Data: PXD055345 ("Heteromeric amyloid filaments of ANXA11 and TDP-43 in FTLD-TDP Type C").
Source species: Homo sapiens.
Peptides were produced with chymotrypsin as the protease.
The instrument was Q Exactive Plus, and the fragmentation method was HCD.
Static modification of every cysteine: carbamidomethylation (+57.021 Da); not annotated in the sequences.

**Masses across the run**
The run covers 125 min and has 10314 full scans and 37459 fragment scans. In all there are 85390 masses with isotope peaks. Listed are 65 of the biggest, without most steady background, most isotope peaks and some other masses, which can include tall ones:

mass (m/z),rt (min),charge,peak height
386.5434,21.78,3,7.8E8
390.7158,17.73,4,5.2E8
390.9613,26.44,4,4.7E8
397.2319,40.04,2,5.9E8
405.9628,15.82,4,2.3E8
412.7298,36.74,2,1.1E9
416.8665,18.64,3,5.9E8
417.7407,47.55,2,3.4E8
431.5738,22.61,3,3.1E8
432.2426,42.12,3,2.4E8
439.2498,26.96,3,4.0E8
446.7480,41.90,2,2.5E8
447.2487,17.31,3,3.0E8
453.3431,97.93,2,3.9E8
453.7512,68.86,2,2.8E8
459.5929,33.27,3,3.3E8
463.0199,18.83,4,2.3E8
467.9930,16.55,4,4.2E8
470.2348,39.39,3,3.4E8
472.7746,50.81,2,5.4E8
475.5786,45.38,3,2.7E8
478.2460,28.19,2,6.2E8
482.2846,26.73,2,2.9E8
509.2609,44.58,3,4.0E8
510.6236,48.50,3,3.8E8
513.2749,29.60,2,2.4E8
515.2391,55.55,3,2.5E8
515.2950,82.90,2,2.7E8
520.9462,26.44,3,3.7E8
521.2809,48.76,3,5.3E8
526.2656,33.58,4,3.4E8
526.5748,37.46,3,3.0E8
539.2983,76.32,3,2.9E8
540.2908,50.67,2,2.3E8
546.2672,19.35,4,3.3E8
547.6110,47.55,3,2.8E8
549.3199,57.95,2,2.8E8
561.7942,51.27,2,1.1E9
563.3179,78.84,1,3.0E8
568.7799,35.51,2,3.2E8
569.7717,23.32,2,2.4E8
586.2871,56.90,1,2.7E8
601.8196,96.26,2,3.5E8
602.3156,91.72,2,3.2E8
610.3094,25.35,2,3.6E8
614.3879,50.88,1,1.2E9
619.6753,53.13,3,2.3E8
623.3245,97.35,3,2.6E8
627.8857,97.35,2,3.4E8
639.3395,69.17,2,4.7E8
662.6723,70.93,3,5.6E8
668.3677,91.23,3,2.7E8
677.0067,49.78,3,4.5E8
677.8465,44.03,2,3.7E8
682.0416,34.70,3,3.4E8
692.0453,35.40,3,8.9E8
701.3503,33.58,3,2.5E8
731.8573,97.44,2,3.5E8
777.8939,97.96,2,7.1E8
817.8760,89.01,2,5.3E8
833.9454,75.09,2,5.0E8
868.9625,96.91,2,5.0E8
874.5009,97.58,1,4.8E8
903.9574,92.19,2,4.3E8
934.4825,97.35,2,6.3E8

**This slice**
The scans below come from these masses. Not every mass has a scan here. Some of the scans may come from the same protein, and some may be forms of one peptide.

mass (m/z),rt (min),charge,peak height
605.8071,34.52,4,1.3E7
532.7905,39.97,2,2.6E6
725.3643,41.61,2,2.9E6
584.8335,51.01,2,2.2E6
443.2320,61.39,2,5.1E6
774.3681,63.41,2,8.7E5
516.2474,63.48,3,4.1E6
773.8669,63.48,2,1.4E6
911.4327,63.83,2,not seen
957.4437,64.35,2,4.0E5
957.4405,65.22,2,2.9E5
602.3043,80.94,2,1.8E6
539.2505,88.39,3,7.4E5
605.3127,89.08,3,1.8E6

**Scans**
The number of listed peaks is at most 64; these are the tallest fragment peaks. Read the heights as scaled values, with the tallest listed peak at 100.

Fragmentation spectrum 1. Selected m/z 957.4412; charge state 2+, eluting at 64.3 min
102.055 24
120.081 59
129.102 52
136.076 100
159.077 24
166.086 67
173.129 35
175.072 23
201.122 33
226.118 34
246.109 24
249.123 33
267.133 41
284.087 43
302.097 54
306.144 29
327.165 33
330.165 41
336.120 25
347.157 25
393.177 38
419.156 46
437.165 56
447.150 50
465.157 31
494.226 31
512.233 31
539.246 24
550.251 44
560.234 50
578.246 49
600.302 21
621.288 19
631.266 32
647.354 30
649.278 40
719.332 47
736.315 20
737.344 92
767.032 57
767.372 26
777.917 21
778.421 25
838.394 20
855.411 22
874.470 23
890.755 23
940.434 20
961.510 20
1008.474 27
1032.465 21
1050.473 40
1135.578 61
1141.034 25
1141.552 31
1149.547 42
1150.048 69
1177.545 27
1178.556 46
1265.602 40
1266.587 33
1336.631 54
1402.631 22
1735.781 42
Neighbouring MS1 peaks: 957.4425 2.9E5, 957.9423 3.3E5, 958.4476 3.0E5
Proposed peptide: EGN(deam)YLASKPDTPQTSGTF
Estimated confidence: high
Protein: Unconventional myosin-Id (MYO1D, O94832)
Identified fragments:
- a1, 102.055
- Imm-F, 120.081
- Imm-Y, 136.076
- a2, 159.077
- y1, 166.086
- int PQ, 226.118
- int TSG, 246.109
- y2-H2O, 249.123
- y2, 267.133
- b3-H2O, 284.087
- b3, 302.097
- y3-H2O, 306.144
- int TPQ, 327.165
- int GN(deam)Y, 336.120
- int TSGT, 347.157
- y4-H2O, 393.177
- a4, 437.165
- b4-H2O, 447.150
- b4, 465.157
- y5-H2O, 494.226
- y5, 512.233
- int PDTPQ, 539.246
- a5, 550.251
- b5-H2O, 560.234
- b5, 578.246
- a6, 621.288
- b6-H2O, 631.266
- b6, 649.278
- y7-H2O, 719.332
- b7, 736.315
- y7, 737.344
- y8, 838.394
- y16-H2O++, 855.411
- y10-H2O, 1032.465
- y10, 1050.473
- b11, 1177.545
- y11, 1178.556
- y12, 1265.602
- y13, 1336.631
- b13, 1402.631

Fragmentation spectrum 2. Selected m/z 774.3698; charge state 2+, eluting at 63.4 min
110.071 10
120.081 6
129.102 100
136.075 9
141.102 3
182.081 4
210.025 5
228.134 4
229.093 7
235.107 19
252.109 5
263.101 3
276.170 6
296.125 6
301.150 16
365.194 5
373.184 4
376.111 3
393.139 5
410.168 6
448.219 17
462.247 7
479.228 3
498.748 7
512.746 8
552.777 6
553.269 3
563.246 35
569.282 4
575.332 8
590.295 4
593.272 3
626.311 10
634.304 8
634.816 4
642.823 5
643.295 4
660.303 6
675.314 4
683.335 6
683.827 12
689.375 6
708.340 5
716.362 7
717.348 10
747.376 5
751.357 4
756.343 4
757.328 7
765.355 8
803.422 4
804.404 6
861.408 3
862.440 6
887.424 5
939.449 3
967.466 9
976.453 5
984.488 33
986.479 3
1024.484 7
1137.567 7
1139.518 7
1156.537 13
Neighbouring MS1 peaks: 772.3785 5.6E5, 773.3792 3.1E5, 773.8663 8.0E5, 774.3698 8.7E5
Proposed peptide: DFKGDPIGGHINNY at M+1
Estimated confidence: very high
Protein: Unconventional myosin-Id (MYO1D, O94832)
Identified fragments:
- Imm-H, 110.071
- Imm-F, 120.081
- Imm-Y, 136.075
- y1, 182.081
- int IN, 228.134
- int NN, 229.093
- a2, 235.107
- int GGH, 252.109
- b2, 263.101
- int FK, 276.170
- y2, 296.125
- int KGD, 301.150
- int HIN, 365.194
- b3-H2O, 373.184
- y3-NH3, 393.139
- y3, 410.168
- b4, 448.219
- int PIGGH, 462.247
- b10++, 512.746
- b5, 563.246
- b11++, 569.282
- int PIGGHI, 575.332
- b12++, 626.311
- y12-NH3++, 634.304
- y12++, 642.823
- b6, 660.303
- b13++, 683.335
- y13++, 716.362
- y7-NH3, 757.328
- parent-NH3++, 765.355
- b9, 887.424
- y9-NH3, 967.466
- y9, 984.488
- b10, 1024.484
- b11, 1137.567
- y11-NH3, 1139.518
- y11, 1156.537

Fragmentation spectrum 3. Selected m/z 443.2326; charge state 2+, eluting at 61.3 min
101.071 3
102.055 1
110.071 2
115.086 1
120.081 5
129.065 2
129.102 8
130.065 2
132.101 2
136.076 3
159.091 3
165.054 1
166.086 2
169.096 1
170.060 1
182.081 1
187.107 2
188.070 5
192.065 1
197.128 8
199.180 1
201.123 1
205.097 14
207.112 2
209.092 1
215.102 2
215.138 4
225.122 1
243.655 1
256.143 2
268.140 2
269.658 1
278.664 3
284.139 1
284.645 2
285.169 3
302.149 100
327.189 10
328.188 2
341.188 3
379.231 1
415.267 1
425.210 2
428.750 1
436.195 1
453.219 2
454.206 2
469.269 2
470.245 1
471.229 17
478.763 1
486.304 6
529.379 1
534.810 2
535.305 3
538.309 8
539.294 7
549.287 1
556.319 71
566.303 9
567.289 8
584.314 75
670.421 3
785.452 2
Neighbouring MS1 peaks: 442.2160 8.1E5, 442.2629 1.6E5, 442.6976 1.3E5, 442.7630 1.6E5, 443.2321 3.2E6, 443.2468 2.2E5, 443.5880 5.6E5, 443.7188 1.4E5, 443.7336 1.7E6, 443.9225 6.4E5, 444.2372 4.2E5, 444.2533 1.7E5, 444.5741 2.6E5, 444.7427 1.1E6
Proposed peptide: QREGIPW
Estimated confidence: moderate
Protein: Unconventional myosin-Id (MYO1D, O94832) (or a close relative), if the peptide is right
Identified fragments:
- a1, 101.071
- Imm-E, 102.055
- Imm-W, 159.091
- y1, 205.097
- b2-NH3, 268.140
- y2-H2O, 284.139
- b2, 285.169
- y2, 302.149
- b6++, 341.188
- b4-H2O, 453.219
- b4-NH3, 454.206
- b4, 471.229
- a5, 556.319
- b5-H2O, 566.303
- b5-NH3, 567.289
- b5, 584.314

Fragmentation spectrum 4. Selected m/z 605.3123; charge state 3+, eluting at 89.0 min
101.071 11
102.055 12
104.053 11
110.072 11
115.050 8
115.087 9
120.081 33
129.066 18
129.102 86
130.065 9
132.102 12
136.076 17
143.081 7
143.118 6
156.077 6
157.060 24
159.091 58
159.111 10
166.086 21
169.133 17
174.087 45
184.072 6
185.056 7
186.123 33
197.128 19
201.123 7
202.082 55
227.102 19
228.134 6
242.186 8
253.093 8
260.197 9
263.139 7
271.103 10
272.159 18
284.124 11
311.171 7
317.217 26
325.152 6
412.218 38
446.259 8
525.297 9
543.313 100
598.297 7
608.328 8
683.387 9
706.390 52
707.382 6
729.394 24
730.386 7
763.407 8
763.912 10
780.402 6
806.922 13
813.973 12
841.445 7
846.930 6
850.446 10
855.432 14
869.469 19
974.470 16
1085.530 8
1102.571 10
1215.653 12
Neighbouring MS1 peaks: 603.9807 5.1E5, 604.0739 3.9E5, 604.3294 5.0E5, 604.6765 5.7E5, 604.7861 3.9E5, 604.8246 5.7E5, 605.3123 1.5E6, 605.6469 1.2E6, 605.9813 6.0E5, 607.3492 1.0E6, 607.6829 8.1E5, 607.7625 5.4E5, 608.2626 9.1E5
Proposed peptide: NSSNPVLKNMWPEGKL
Estimated confidence: very high
Protein: Unconventional myosin-Id (MYO1D, O94832)
Identified fragments:
- Imm-E, 102.055
- Imm-M, 104.053
- y1, 132.102
- Imm-W, 159.091
- y3++, 159.111
- int PV-CO, 169.133
- a2, 174.087
- b2-H2O, 184.072
- b2-NH3, 185.056
- int GK, 186.123
- int PV, 197.128
- b2, 202.082
- int PE, 227.102
- y2-H2O, 242.186
- y2, 260.197
- b3-H2O, 271.103
- y5++, 272.159
- int PEG, 284.124
- int NPV, 311.171
- y3, 317.217
- b8-NH3++, 412.218
- y4, 446.259
- y5-H2O, 525.297
- y5, 543.313
- y10++, 608.328
- int PVLKNM, 683.387
- y12++, 706.390
- y6, 729.394
- y13++, 763.407
- y13++ M+1, 763.912
- y14++, 806.922
- y15-H2O++, 841.445
- y15++, 850.446
- y8, 974.470
- b10, 1085.530
- y9, 1102.571
- y10, 1215.653

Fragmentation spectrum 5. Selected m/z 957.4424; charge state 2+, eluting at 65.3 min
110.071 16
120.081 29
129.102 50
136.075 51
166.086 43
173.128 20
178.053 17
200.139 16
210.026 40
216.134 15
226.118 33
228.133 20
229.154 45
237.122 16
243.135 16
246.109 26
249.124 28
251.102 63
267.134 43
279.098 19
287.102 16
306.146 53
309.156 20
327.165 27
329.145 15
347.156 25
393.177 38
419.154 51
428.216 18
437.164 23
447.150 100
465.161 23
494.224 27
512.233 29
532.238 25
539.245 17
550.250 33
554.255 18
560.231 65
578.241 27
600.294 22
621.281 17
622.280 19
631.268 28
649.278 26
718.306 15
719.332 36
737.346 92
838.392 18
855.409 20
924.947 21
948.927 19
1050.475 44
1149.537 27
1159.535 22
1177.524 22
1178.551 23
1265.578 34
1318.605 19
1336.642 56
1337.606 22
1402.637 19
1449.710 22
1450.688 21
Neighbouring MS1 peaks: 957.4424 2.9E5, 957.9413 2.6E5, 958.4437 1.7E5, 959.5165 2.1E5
Same precursor as scan 1. The peaks in common include scan 1's y2, y5, y7, y8, y10, y11, y12 and y13.
Proposed peptide: EGN(deam)YLASKPDTPQTSGTF
Estimated confidence: high
Protein: Unconventional myosin-Id (MYO1D, O94832)
Identified fragments:
- Imm-F, 120.081
- Imm-Y, 136.075
- y1, 166.086
- int SK, 216.134
- int PQ, 226.118
- int TSG, 246.109
- y2-H2O, 249.124
- int N(deam)Y-CO, 251.102
- y2, 267.134
- int N(deam)Y, 279.098
- y3-H2O, 306.146
- int TPQ-H2O, 309.156
- int TPQ, 327.165
- int TSGT, 347.156
- y4-H2O, 393.177
- a4, 437.164
- b4-H2O, 447.150
- b4, 465.161
- y5-H2O, 494.224
- y5, 512.233
- int PDTPQ, 539.245
- a5, 550.250
- b5-H2O, 560.231
- b5, 578.241
- a6, 621.281
- y6-H2O, 622.280
- b6-H2O, 631.268
- b6, 649.278
- b7-H2O, 718.306
- y7-H2O, 719.332
- y7, 737.346
- y8, 838.392
- y16-H2O++, 855.409
- parent-NH3++, 948.927
- y10, 1050.475
- a11, 1149.537
- b11-H2O, 1159.535
- b11, 1177.524
- y11, 1178.551
- y12, 1265.578
- y13-H2O, 1318.605
- y13, 1336.642
- b13, 1402.637
- y14, 1449.710

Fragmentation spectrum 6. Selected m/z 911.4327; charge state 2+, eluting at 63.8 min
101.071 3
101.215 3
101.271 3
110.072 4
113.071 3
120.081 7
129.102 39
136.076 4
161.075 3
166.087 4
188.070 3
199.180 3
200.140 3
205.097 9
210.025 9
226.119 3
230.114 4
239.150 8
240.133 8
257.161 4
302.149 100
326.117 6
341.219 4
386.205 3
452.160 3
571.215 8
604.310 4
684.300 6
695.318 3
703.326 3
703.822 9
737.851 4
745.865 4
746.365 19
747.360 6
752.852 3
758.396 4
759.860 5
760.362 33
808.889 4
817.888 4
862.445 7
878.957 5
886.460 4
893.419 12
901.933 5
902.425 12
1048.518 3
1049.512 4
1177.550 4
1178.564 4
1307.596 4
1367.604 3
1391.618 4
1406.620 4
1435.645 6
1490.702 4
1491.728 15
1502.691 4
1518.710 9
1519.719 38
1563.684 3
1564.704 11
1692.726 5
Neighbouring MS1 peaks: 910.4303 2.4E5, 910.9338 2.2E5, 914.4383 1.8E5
Proposed peptide: KQEQEEYQ(deam)REGIPW at M+1
Estimated confidence: moderate
Runners-up: KQEQ(deam)EEYQREGIPW at M+1 (very low)
Protein: Unconventional myosin-Id (MYO1D, O94832)
Identified fragments for the first candidate:
- Imm-Q, 101.071
- Imm-Y, 136.076
- y1, 205.097
- b2-H2O, 239.150
- b2-NH3, 240.133
- b2, 257.161
- y2, 302.149
- b3, 386.205
- b11++, 703.822
- b12++, 760.362
- b13++, 808.889
- parent-H2O++, 901.933
- parent-NH3++, 902.425
- y8, 1049.512
- y9, 1178.564
- y10, 1307.596
- b11, 1406.620
- y11, 1435.645
- b12-NH3, 1502.691
- b12, 1519.719
- y12, 1564.704
- y13, 1692.726

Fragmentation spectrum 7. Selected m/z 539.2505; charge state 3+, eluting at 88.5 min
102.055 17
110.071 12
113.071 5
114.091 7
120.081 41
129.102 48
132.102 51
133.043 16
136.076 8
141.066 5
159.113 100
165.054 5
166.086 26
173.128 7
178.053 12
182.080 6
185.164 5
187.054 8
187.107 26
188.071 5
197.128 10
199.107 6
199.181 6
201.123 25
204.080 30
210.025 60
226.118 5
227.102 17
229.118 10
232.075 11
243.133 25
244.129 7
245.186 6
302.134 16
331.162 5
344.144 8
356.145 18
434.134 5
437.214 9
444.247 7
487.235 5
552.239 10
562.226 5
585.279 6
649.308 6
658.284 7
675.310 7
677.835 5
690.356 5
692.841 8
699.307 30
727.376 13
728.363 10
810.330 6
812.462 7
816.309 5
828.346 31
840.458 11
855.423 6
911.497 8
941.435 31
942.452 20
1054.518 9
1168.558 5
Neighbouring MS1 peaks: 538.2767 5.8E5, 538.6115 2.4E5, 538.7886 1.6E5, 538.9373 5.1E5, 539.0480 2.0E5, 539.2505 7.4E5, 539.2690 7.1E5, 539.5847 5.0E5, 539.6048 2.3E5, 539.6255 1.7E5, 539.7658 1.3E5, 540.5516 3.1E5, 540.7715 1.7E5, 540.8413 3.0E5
Proposed peptide: CASDKILEFDRDF
Estimated confidence: very high
Protein: Unconventional myosin-Id (MYO1D, O94832)
Identified fragments:
- Imm-E, 102.055
- Imm-F, 120.081
- a1, 133.043
- y1, 166.086
- a2, 204.080
- b2, 232.075
- int SDK, 331.162
- b4, 434.134
- y3, 437.214
- int SDKI, 444.247
- y4, 552.239
- b5, 562.226
- b6-NH3, 658.284
- b6, 675.310
- y11++, 692.841
- y5, 699.307
- y12++, 728.363
- y6-H2O, 810.330
- y6, 828.346
- y7, 941.435
- y8, 1054.518

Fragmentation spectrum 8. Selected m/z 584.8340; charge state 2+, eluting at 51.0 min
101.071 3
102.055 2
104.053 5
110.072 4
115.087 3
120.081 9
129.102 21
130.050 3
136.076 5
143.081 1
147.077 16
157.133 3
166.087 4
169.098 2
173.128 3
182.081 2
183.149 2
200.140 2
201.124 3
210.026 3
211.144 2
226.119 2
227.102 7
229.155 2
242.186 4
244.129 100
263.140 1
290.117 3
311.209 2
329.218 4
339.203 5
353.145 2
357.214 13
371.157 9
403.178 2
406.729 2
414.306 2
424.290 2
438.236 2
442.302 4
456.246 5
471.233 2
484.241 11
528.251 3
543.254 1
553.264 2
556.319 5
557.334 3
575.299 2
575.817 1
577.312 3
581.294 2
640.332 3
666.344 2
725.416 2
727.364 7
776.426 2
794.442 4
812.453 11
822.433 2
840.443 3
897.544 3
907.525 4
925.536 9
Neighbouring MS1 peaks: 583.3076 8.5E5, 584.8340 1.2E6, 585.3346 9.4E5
Proposed peptide: IKSIPASDLPQ
Estimated confidence: very high
Protein: Unconventional myosin-Id (MYO1D, O94832)
Identified fragments:
- Imm-Q, 101.071
- y1-NH3, 130.050
- y1, 147.077
- int PA, 169.098
- int SI-CO, 173.128
- int IP-CO, 183.149
- int SI, 201.124
- int IP, 211.144
- y2-H2O, 226.119
- y2-NH3, 227.102
- b2, 242.186
- y2, 244.129
- b3-H2O, 311.209
- b3, 329.218
- y3-H2O, 339.203
- y3, 357.214
- int PASD, 371.157
- b8++, 406.729
- a4, 414.306
- b4-H2O, 424.290
- b4, 442.302
- int PASDL, 484.241
- int PASDLP, 581.294
- y7, 727.364
- b8-H2O, 794.442
- b8, 812.453
- y8-H2O, 822.433
- y8, 840.443
- a9, 897.544
- b9-H2O, 907.525
- b9, 925.536

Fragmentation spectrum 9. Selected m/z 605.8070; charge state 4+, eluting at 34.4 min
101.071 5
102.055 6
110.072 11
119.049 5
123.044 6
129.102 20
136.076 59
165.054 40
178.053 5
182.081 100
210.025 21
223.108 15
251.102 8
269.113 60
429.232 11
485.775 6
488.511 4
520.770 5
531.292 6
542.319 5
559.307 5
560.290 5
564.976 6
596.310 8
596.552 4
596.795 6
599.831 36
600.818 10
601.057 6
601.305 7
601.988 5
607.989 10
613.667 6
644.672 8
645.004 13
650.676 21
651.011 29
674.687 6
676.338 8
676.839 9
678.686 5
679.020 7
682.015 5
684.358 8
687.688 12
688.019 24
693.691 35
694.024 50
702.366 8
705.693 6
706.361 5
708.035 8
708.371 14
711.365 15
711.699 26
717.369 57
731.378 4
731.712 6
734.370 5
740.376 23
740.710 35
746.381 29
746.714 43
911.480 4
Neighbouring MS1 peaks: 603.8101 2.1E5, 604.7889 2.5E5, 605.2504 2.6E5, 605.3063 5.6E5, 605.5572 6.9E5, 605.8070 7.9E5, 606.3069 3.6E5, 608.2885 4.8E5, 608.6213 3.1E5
Proposed peptide: RTVATGRDIIDKQHTEQEASY at M+2
Estimated confidence: very high
Protein: Unconventional myosin-Id (MYO1D, O94832)
Identified fragments:
- Imm-Q, 101.071
- Imm-E, 102.055
- Imm-H, 110.072
- Imm-Y, 136.076
- y1, 182.081
- y2-H2O, 251.102
- y2, 269.113
- b8++, 429.232
- b9++, 485.775
- b14+++, 531.292
- b10++, 542.319
- b15+++, 564.976
- b11++, 599.831
- b16+++, 607.989
- b17+++, 650.676
- b17+++ M+1, 651.011
- b18+++, 693.691
- b18+++ M+1, 694.024
- b19+++, 717.369
- b20+++, 746.381
- b20+++ M+1, 746.714
- b16++, 911.480

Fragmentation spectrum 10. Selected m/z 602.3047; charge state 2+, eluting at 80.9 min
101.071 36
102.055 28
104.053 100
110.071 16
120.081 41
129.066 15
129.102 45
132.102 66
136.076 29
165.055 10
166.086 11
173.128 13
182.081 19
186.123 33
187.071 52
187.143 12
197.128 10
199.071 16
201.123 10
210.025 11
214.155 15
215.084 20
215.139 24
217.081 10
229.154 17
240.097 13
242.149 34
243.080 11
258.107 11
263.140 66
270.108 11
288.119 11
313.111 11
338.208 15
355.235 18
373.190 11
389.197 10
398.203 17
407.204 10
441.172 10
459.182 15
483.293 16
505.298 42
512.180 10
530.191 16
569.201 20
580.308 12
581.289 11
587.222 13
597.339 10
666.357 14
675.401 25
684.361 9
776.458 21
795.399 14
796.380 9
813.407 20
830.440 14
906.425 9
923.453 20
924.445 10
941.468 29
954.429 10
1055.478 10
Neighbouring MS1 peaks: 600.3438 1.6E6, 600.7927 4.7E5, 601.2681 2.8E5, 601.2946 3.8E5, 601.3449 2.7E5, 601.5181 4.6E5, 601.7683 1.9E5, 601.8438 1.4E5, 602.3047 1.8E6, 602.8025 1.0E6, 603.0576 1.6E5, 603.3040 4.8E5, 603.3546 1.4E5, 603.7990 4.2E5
Proposed peptide: QLLQGGSEQML
Estimated confidence: very high
Protein: Unconventional myosin-Id (MYO1D, O94832)
Identified fragments:
- a1, 101.071
- Imm-E, 102.055
- Imm-M, 104.053
- y1, 132.102
- int SE-H2O, 199.071
- a2, 214.155
- int SE, 217.081
- int EQ-H2O, 240.097
- b2, 242.149
- int EQ, 258.107
- y2, 263.140
- b3-NH3, 338.208
- b3, 355.235
- y3-H2O, 373.190
- b4, 483.293
- b6-NH3, 580.308
- b6, 597.339
- b7-H2O, 666.357
- b7, 684.361
- b8-H2O, 795.399
- b8-NH3, 796.380
- b8, 813.407
- b9-H2O, 923.453
- b9-NH3, 924.445
- b9, 941.468
- b10-NH3, 1055.478

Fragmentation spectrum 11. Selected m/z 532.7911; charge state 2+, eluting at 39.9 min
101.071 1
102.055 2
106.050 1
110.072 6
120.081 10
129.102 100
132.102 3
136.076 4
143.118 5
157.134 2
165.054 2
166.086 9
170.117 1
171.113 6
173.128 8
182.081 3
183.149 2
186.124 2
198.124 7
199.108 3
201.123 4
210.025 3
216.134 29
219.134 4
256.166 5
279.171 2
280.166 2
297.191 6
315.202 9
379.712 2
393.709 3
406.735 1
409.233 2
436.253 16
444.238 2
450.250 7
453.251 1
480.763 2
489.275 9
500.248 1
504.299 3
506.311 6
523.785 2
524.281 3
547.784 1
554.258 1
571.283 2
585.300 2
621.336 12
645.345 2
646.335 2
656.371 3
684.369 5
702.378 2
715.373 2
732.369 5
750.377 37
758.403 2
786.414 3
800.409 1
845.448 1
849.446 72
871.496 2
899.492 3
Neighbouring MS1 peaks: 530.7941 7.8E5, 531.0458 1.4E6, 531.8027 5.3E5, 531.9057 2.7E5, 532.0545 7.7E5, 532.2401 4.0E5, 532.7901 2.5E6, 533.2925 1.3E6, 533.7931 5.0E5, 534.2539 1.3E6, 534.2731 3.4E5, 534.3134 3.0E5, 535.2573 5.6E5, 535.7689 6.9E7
Proposed peptide: SKVEDRAIF
Estimated confidence: very high
Protein: Unconventional myosin-Id (MYO1D, O94832)
Identified fragments:
- Imm-E, 102.055
- Imm-F, 120.081
- y1, 166.086
- b2-H2O, 198.124
- b2-NH3, 199.108
- b2, 216.134
- y2, 279.171
- b3-H2O, 297.191
- b3, 315.202
- b7++, 393.709
- b8++, 450.250
- y8-NH3++, 480.763
- y8++, 489.275
- int VEDR, 500.248
- y4, 506.311
- parent-H2O++, 523.785
- parent-NH3++, 524.281
- y5, 621.336
- b6, 715.373
- y6-H2O, 732.369
- y6, 750.377
- b7, 786.414
- y7, 849.446
- a8, 871.496
- b8, 899.492

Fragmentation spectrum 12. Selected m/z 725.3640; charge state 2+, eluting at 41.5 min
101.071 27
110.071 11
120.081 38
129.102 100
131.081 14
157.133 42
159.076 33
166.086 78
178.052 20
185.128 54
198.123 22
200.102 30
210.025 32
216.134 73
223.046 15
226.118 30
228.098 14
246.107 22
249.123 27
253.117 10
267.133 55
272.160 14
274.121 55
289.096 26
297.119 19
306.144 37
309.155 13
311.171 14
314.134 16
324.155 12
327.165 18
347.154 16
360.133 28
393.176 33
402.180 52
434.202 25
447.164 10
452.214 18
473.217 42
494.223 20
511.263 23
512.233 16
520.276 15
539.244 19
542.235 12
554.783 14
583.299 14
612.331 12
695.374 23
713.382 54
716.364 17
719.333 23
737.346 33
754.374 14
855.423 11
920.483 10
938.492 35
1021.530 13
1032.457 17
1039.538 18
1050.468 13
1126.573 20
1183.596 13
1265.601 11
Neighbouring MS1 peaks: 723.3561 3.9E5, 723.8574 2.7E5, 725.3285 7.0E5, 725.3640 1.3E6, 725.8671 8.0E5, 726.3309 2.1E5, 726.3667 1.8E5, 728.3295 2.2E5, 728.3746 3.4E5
Against scan 1, this peptide measures about 464.15 Da lighter. Recurring here: that scan's y1, y2, y5, y7, y10 and y12. Moved by the same mass: scan 1's b6 to 185.128 (b2 here), b7 to 272.160 (b3 here), b11 to 713.382 (b7 here), b13 to 938.492 (b9 here).
Proposed peptide: LASKPDTPQTSGTF
Estimated confidence: very high
Protein: Unconventional myosin-Id (MYO1D, O94832)
Identified fragments:
- Imm-Q, 101.071
- Imm-F, 120.081
- int AS-CO, 131.081
- a2, 157.133
- int AS, 159.076
- y1, 166.086
- b2, 185.128
- int PQ-CO, 198.123
- int SK, 216.134
- int PQ, 226.118
- int TSG-H2O, 228.098
- int TSG, 246.107
- y2-H2O, 249.123
- y2, 267.133
- b3, 272.160
- y3-H2O, 306.144
- int TPQ-H2O, 309.155
- int PDT, 314.134
- y3, 324.155
- int TPQ, 327.165
- int TSGT, 347.154
- y4-H2O, 393.176
- y5-H2O, 494.223
- b10-H2O++, 511.263
- y5, 512.233
- b10++, 520.276
- int PDTPQ, 539.244
- b11-H2O++, 554.783
- b12-H2O++, 583.299
- b6, 612.331
- b7-H2O, 695.374
- b7, 713.382
- parent-H2O++, 716.364
- y7-H2O, 719.333
- y7, 737.346
- b9-H2O, 920.483
- b9, 938.492
- b10-H2O, 1021.530
- y10-H2O, 1032.457
- b10, 1039.538
- y10, 1050.468
- b11, 1126.573
- b12, 1183.596
- y12, 1265.601

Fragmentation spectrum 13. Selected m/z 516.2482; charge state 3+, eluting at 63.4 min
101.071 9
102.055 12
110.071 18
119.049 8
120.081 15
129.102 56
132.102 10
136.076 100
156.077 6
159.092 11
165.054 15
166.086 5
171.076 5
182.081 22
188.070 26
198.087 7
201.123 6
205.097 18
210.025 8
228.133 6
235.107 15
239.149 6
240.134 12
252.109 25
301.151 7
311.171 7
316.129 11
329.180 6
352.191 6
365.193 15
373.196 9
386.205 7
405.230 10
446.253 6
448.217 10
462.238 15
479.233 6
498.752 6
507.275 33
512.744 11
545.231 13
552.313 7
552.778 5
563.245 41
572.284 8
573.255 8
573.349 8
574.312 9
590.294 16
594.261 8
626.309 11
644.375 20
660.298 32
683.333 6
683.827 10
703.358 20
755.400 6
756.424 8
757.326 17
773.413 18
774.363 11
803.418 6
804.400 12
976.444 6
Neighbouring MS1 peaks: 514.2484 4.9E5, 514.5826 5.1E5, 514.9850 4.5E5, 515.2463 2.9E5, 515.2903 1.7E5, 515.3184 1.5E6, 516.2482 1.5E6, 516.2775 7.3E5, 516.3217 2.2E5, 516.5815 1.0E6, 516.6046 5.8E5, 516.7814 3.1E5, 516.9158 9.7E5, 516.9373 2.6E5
Proposed peptide: DFKGDPIGGHINNY
Estimated confidence: very high
Protein: Unconventional myosin-Id (MYO1D, O94832)
Identified fragments:
- Imm-H, 110.071
- Imm-F, 120.081
- Imm-Y, 136.076
- y1, 182.081
- int IGG, 228.133
- a2, 235.107
- int GGH, 252.109
- int KGD, 301.151
- int HIN, 365.193
- b4, 448.217
- int HINN, 479.233
- b10++, 512.744
- b5-H2O, 545.231
- b5, 563.245
- b12++, 626.309
- b6, 660.298
- b13++, 683.333
- y7-NH3, 757.326
- y7, 774.363
Another precursor seems to contribute: ARFAQEAEAARVDL (3+, m/z 516.27): y1 132.102, b4 446.253, b5 574.312, y6 644.375, y7 773.413

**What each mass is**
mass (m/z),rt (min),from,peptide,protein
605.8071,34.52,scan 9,RTVATGRDIIDKQHTEQEASY at M+2,MYO1D
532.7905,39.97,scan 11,SKVEDRAIF,MYO1D
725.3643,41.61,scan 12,LASKPDTPQTSGTF,MYO1D
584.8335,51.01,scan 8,IKSIPASDLPQ,MYO1D
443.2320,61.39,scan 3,QREGIPW (uncertain),"MYO1D (or a close relative), if the peptide is right"
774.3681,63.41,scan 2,DFKGDPIGGHINNY at M+1,MYO1D
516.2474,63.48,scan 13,DFKGDPIGGHINNY,MYO1D
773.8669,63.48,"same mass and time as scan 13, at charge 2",DFKGDPIGGHINNY,MYO1D
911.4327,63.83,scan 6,KQEQEEYQ(deam)REGIPW at M+1 (uncertain),MYO1D
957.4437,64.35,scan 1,EGN(deam)YLASKPDTPQTSGTF,MYO1D
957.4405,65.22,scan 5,EGN(deam)YLASKPDTPQTSGTF,MYO1D
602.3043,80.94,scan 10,QLLQGGSEQML,MYO1D
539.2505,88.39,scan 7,CASDKILEFDRDF,MYO1D
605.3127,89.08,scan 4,NSSNPVLKNMWPEGKL,MYO1D

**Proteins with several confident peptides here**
- Scans 1, 2, 4, 5, 6, 7, 8, 9, 10, 11, 12 and 13: 10 peptides of Unconventional myosin-Id (MYO1D, O94832). These scans cover residues 171-184, 206-216, 318-338, 417-430, 491-503, 537-552, 789-799, 824-841 and 870-878 of its 1006 residues. Scan 3 may belong here too.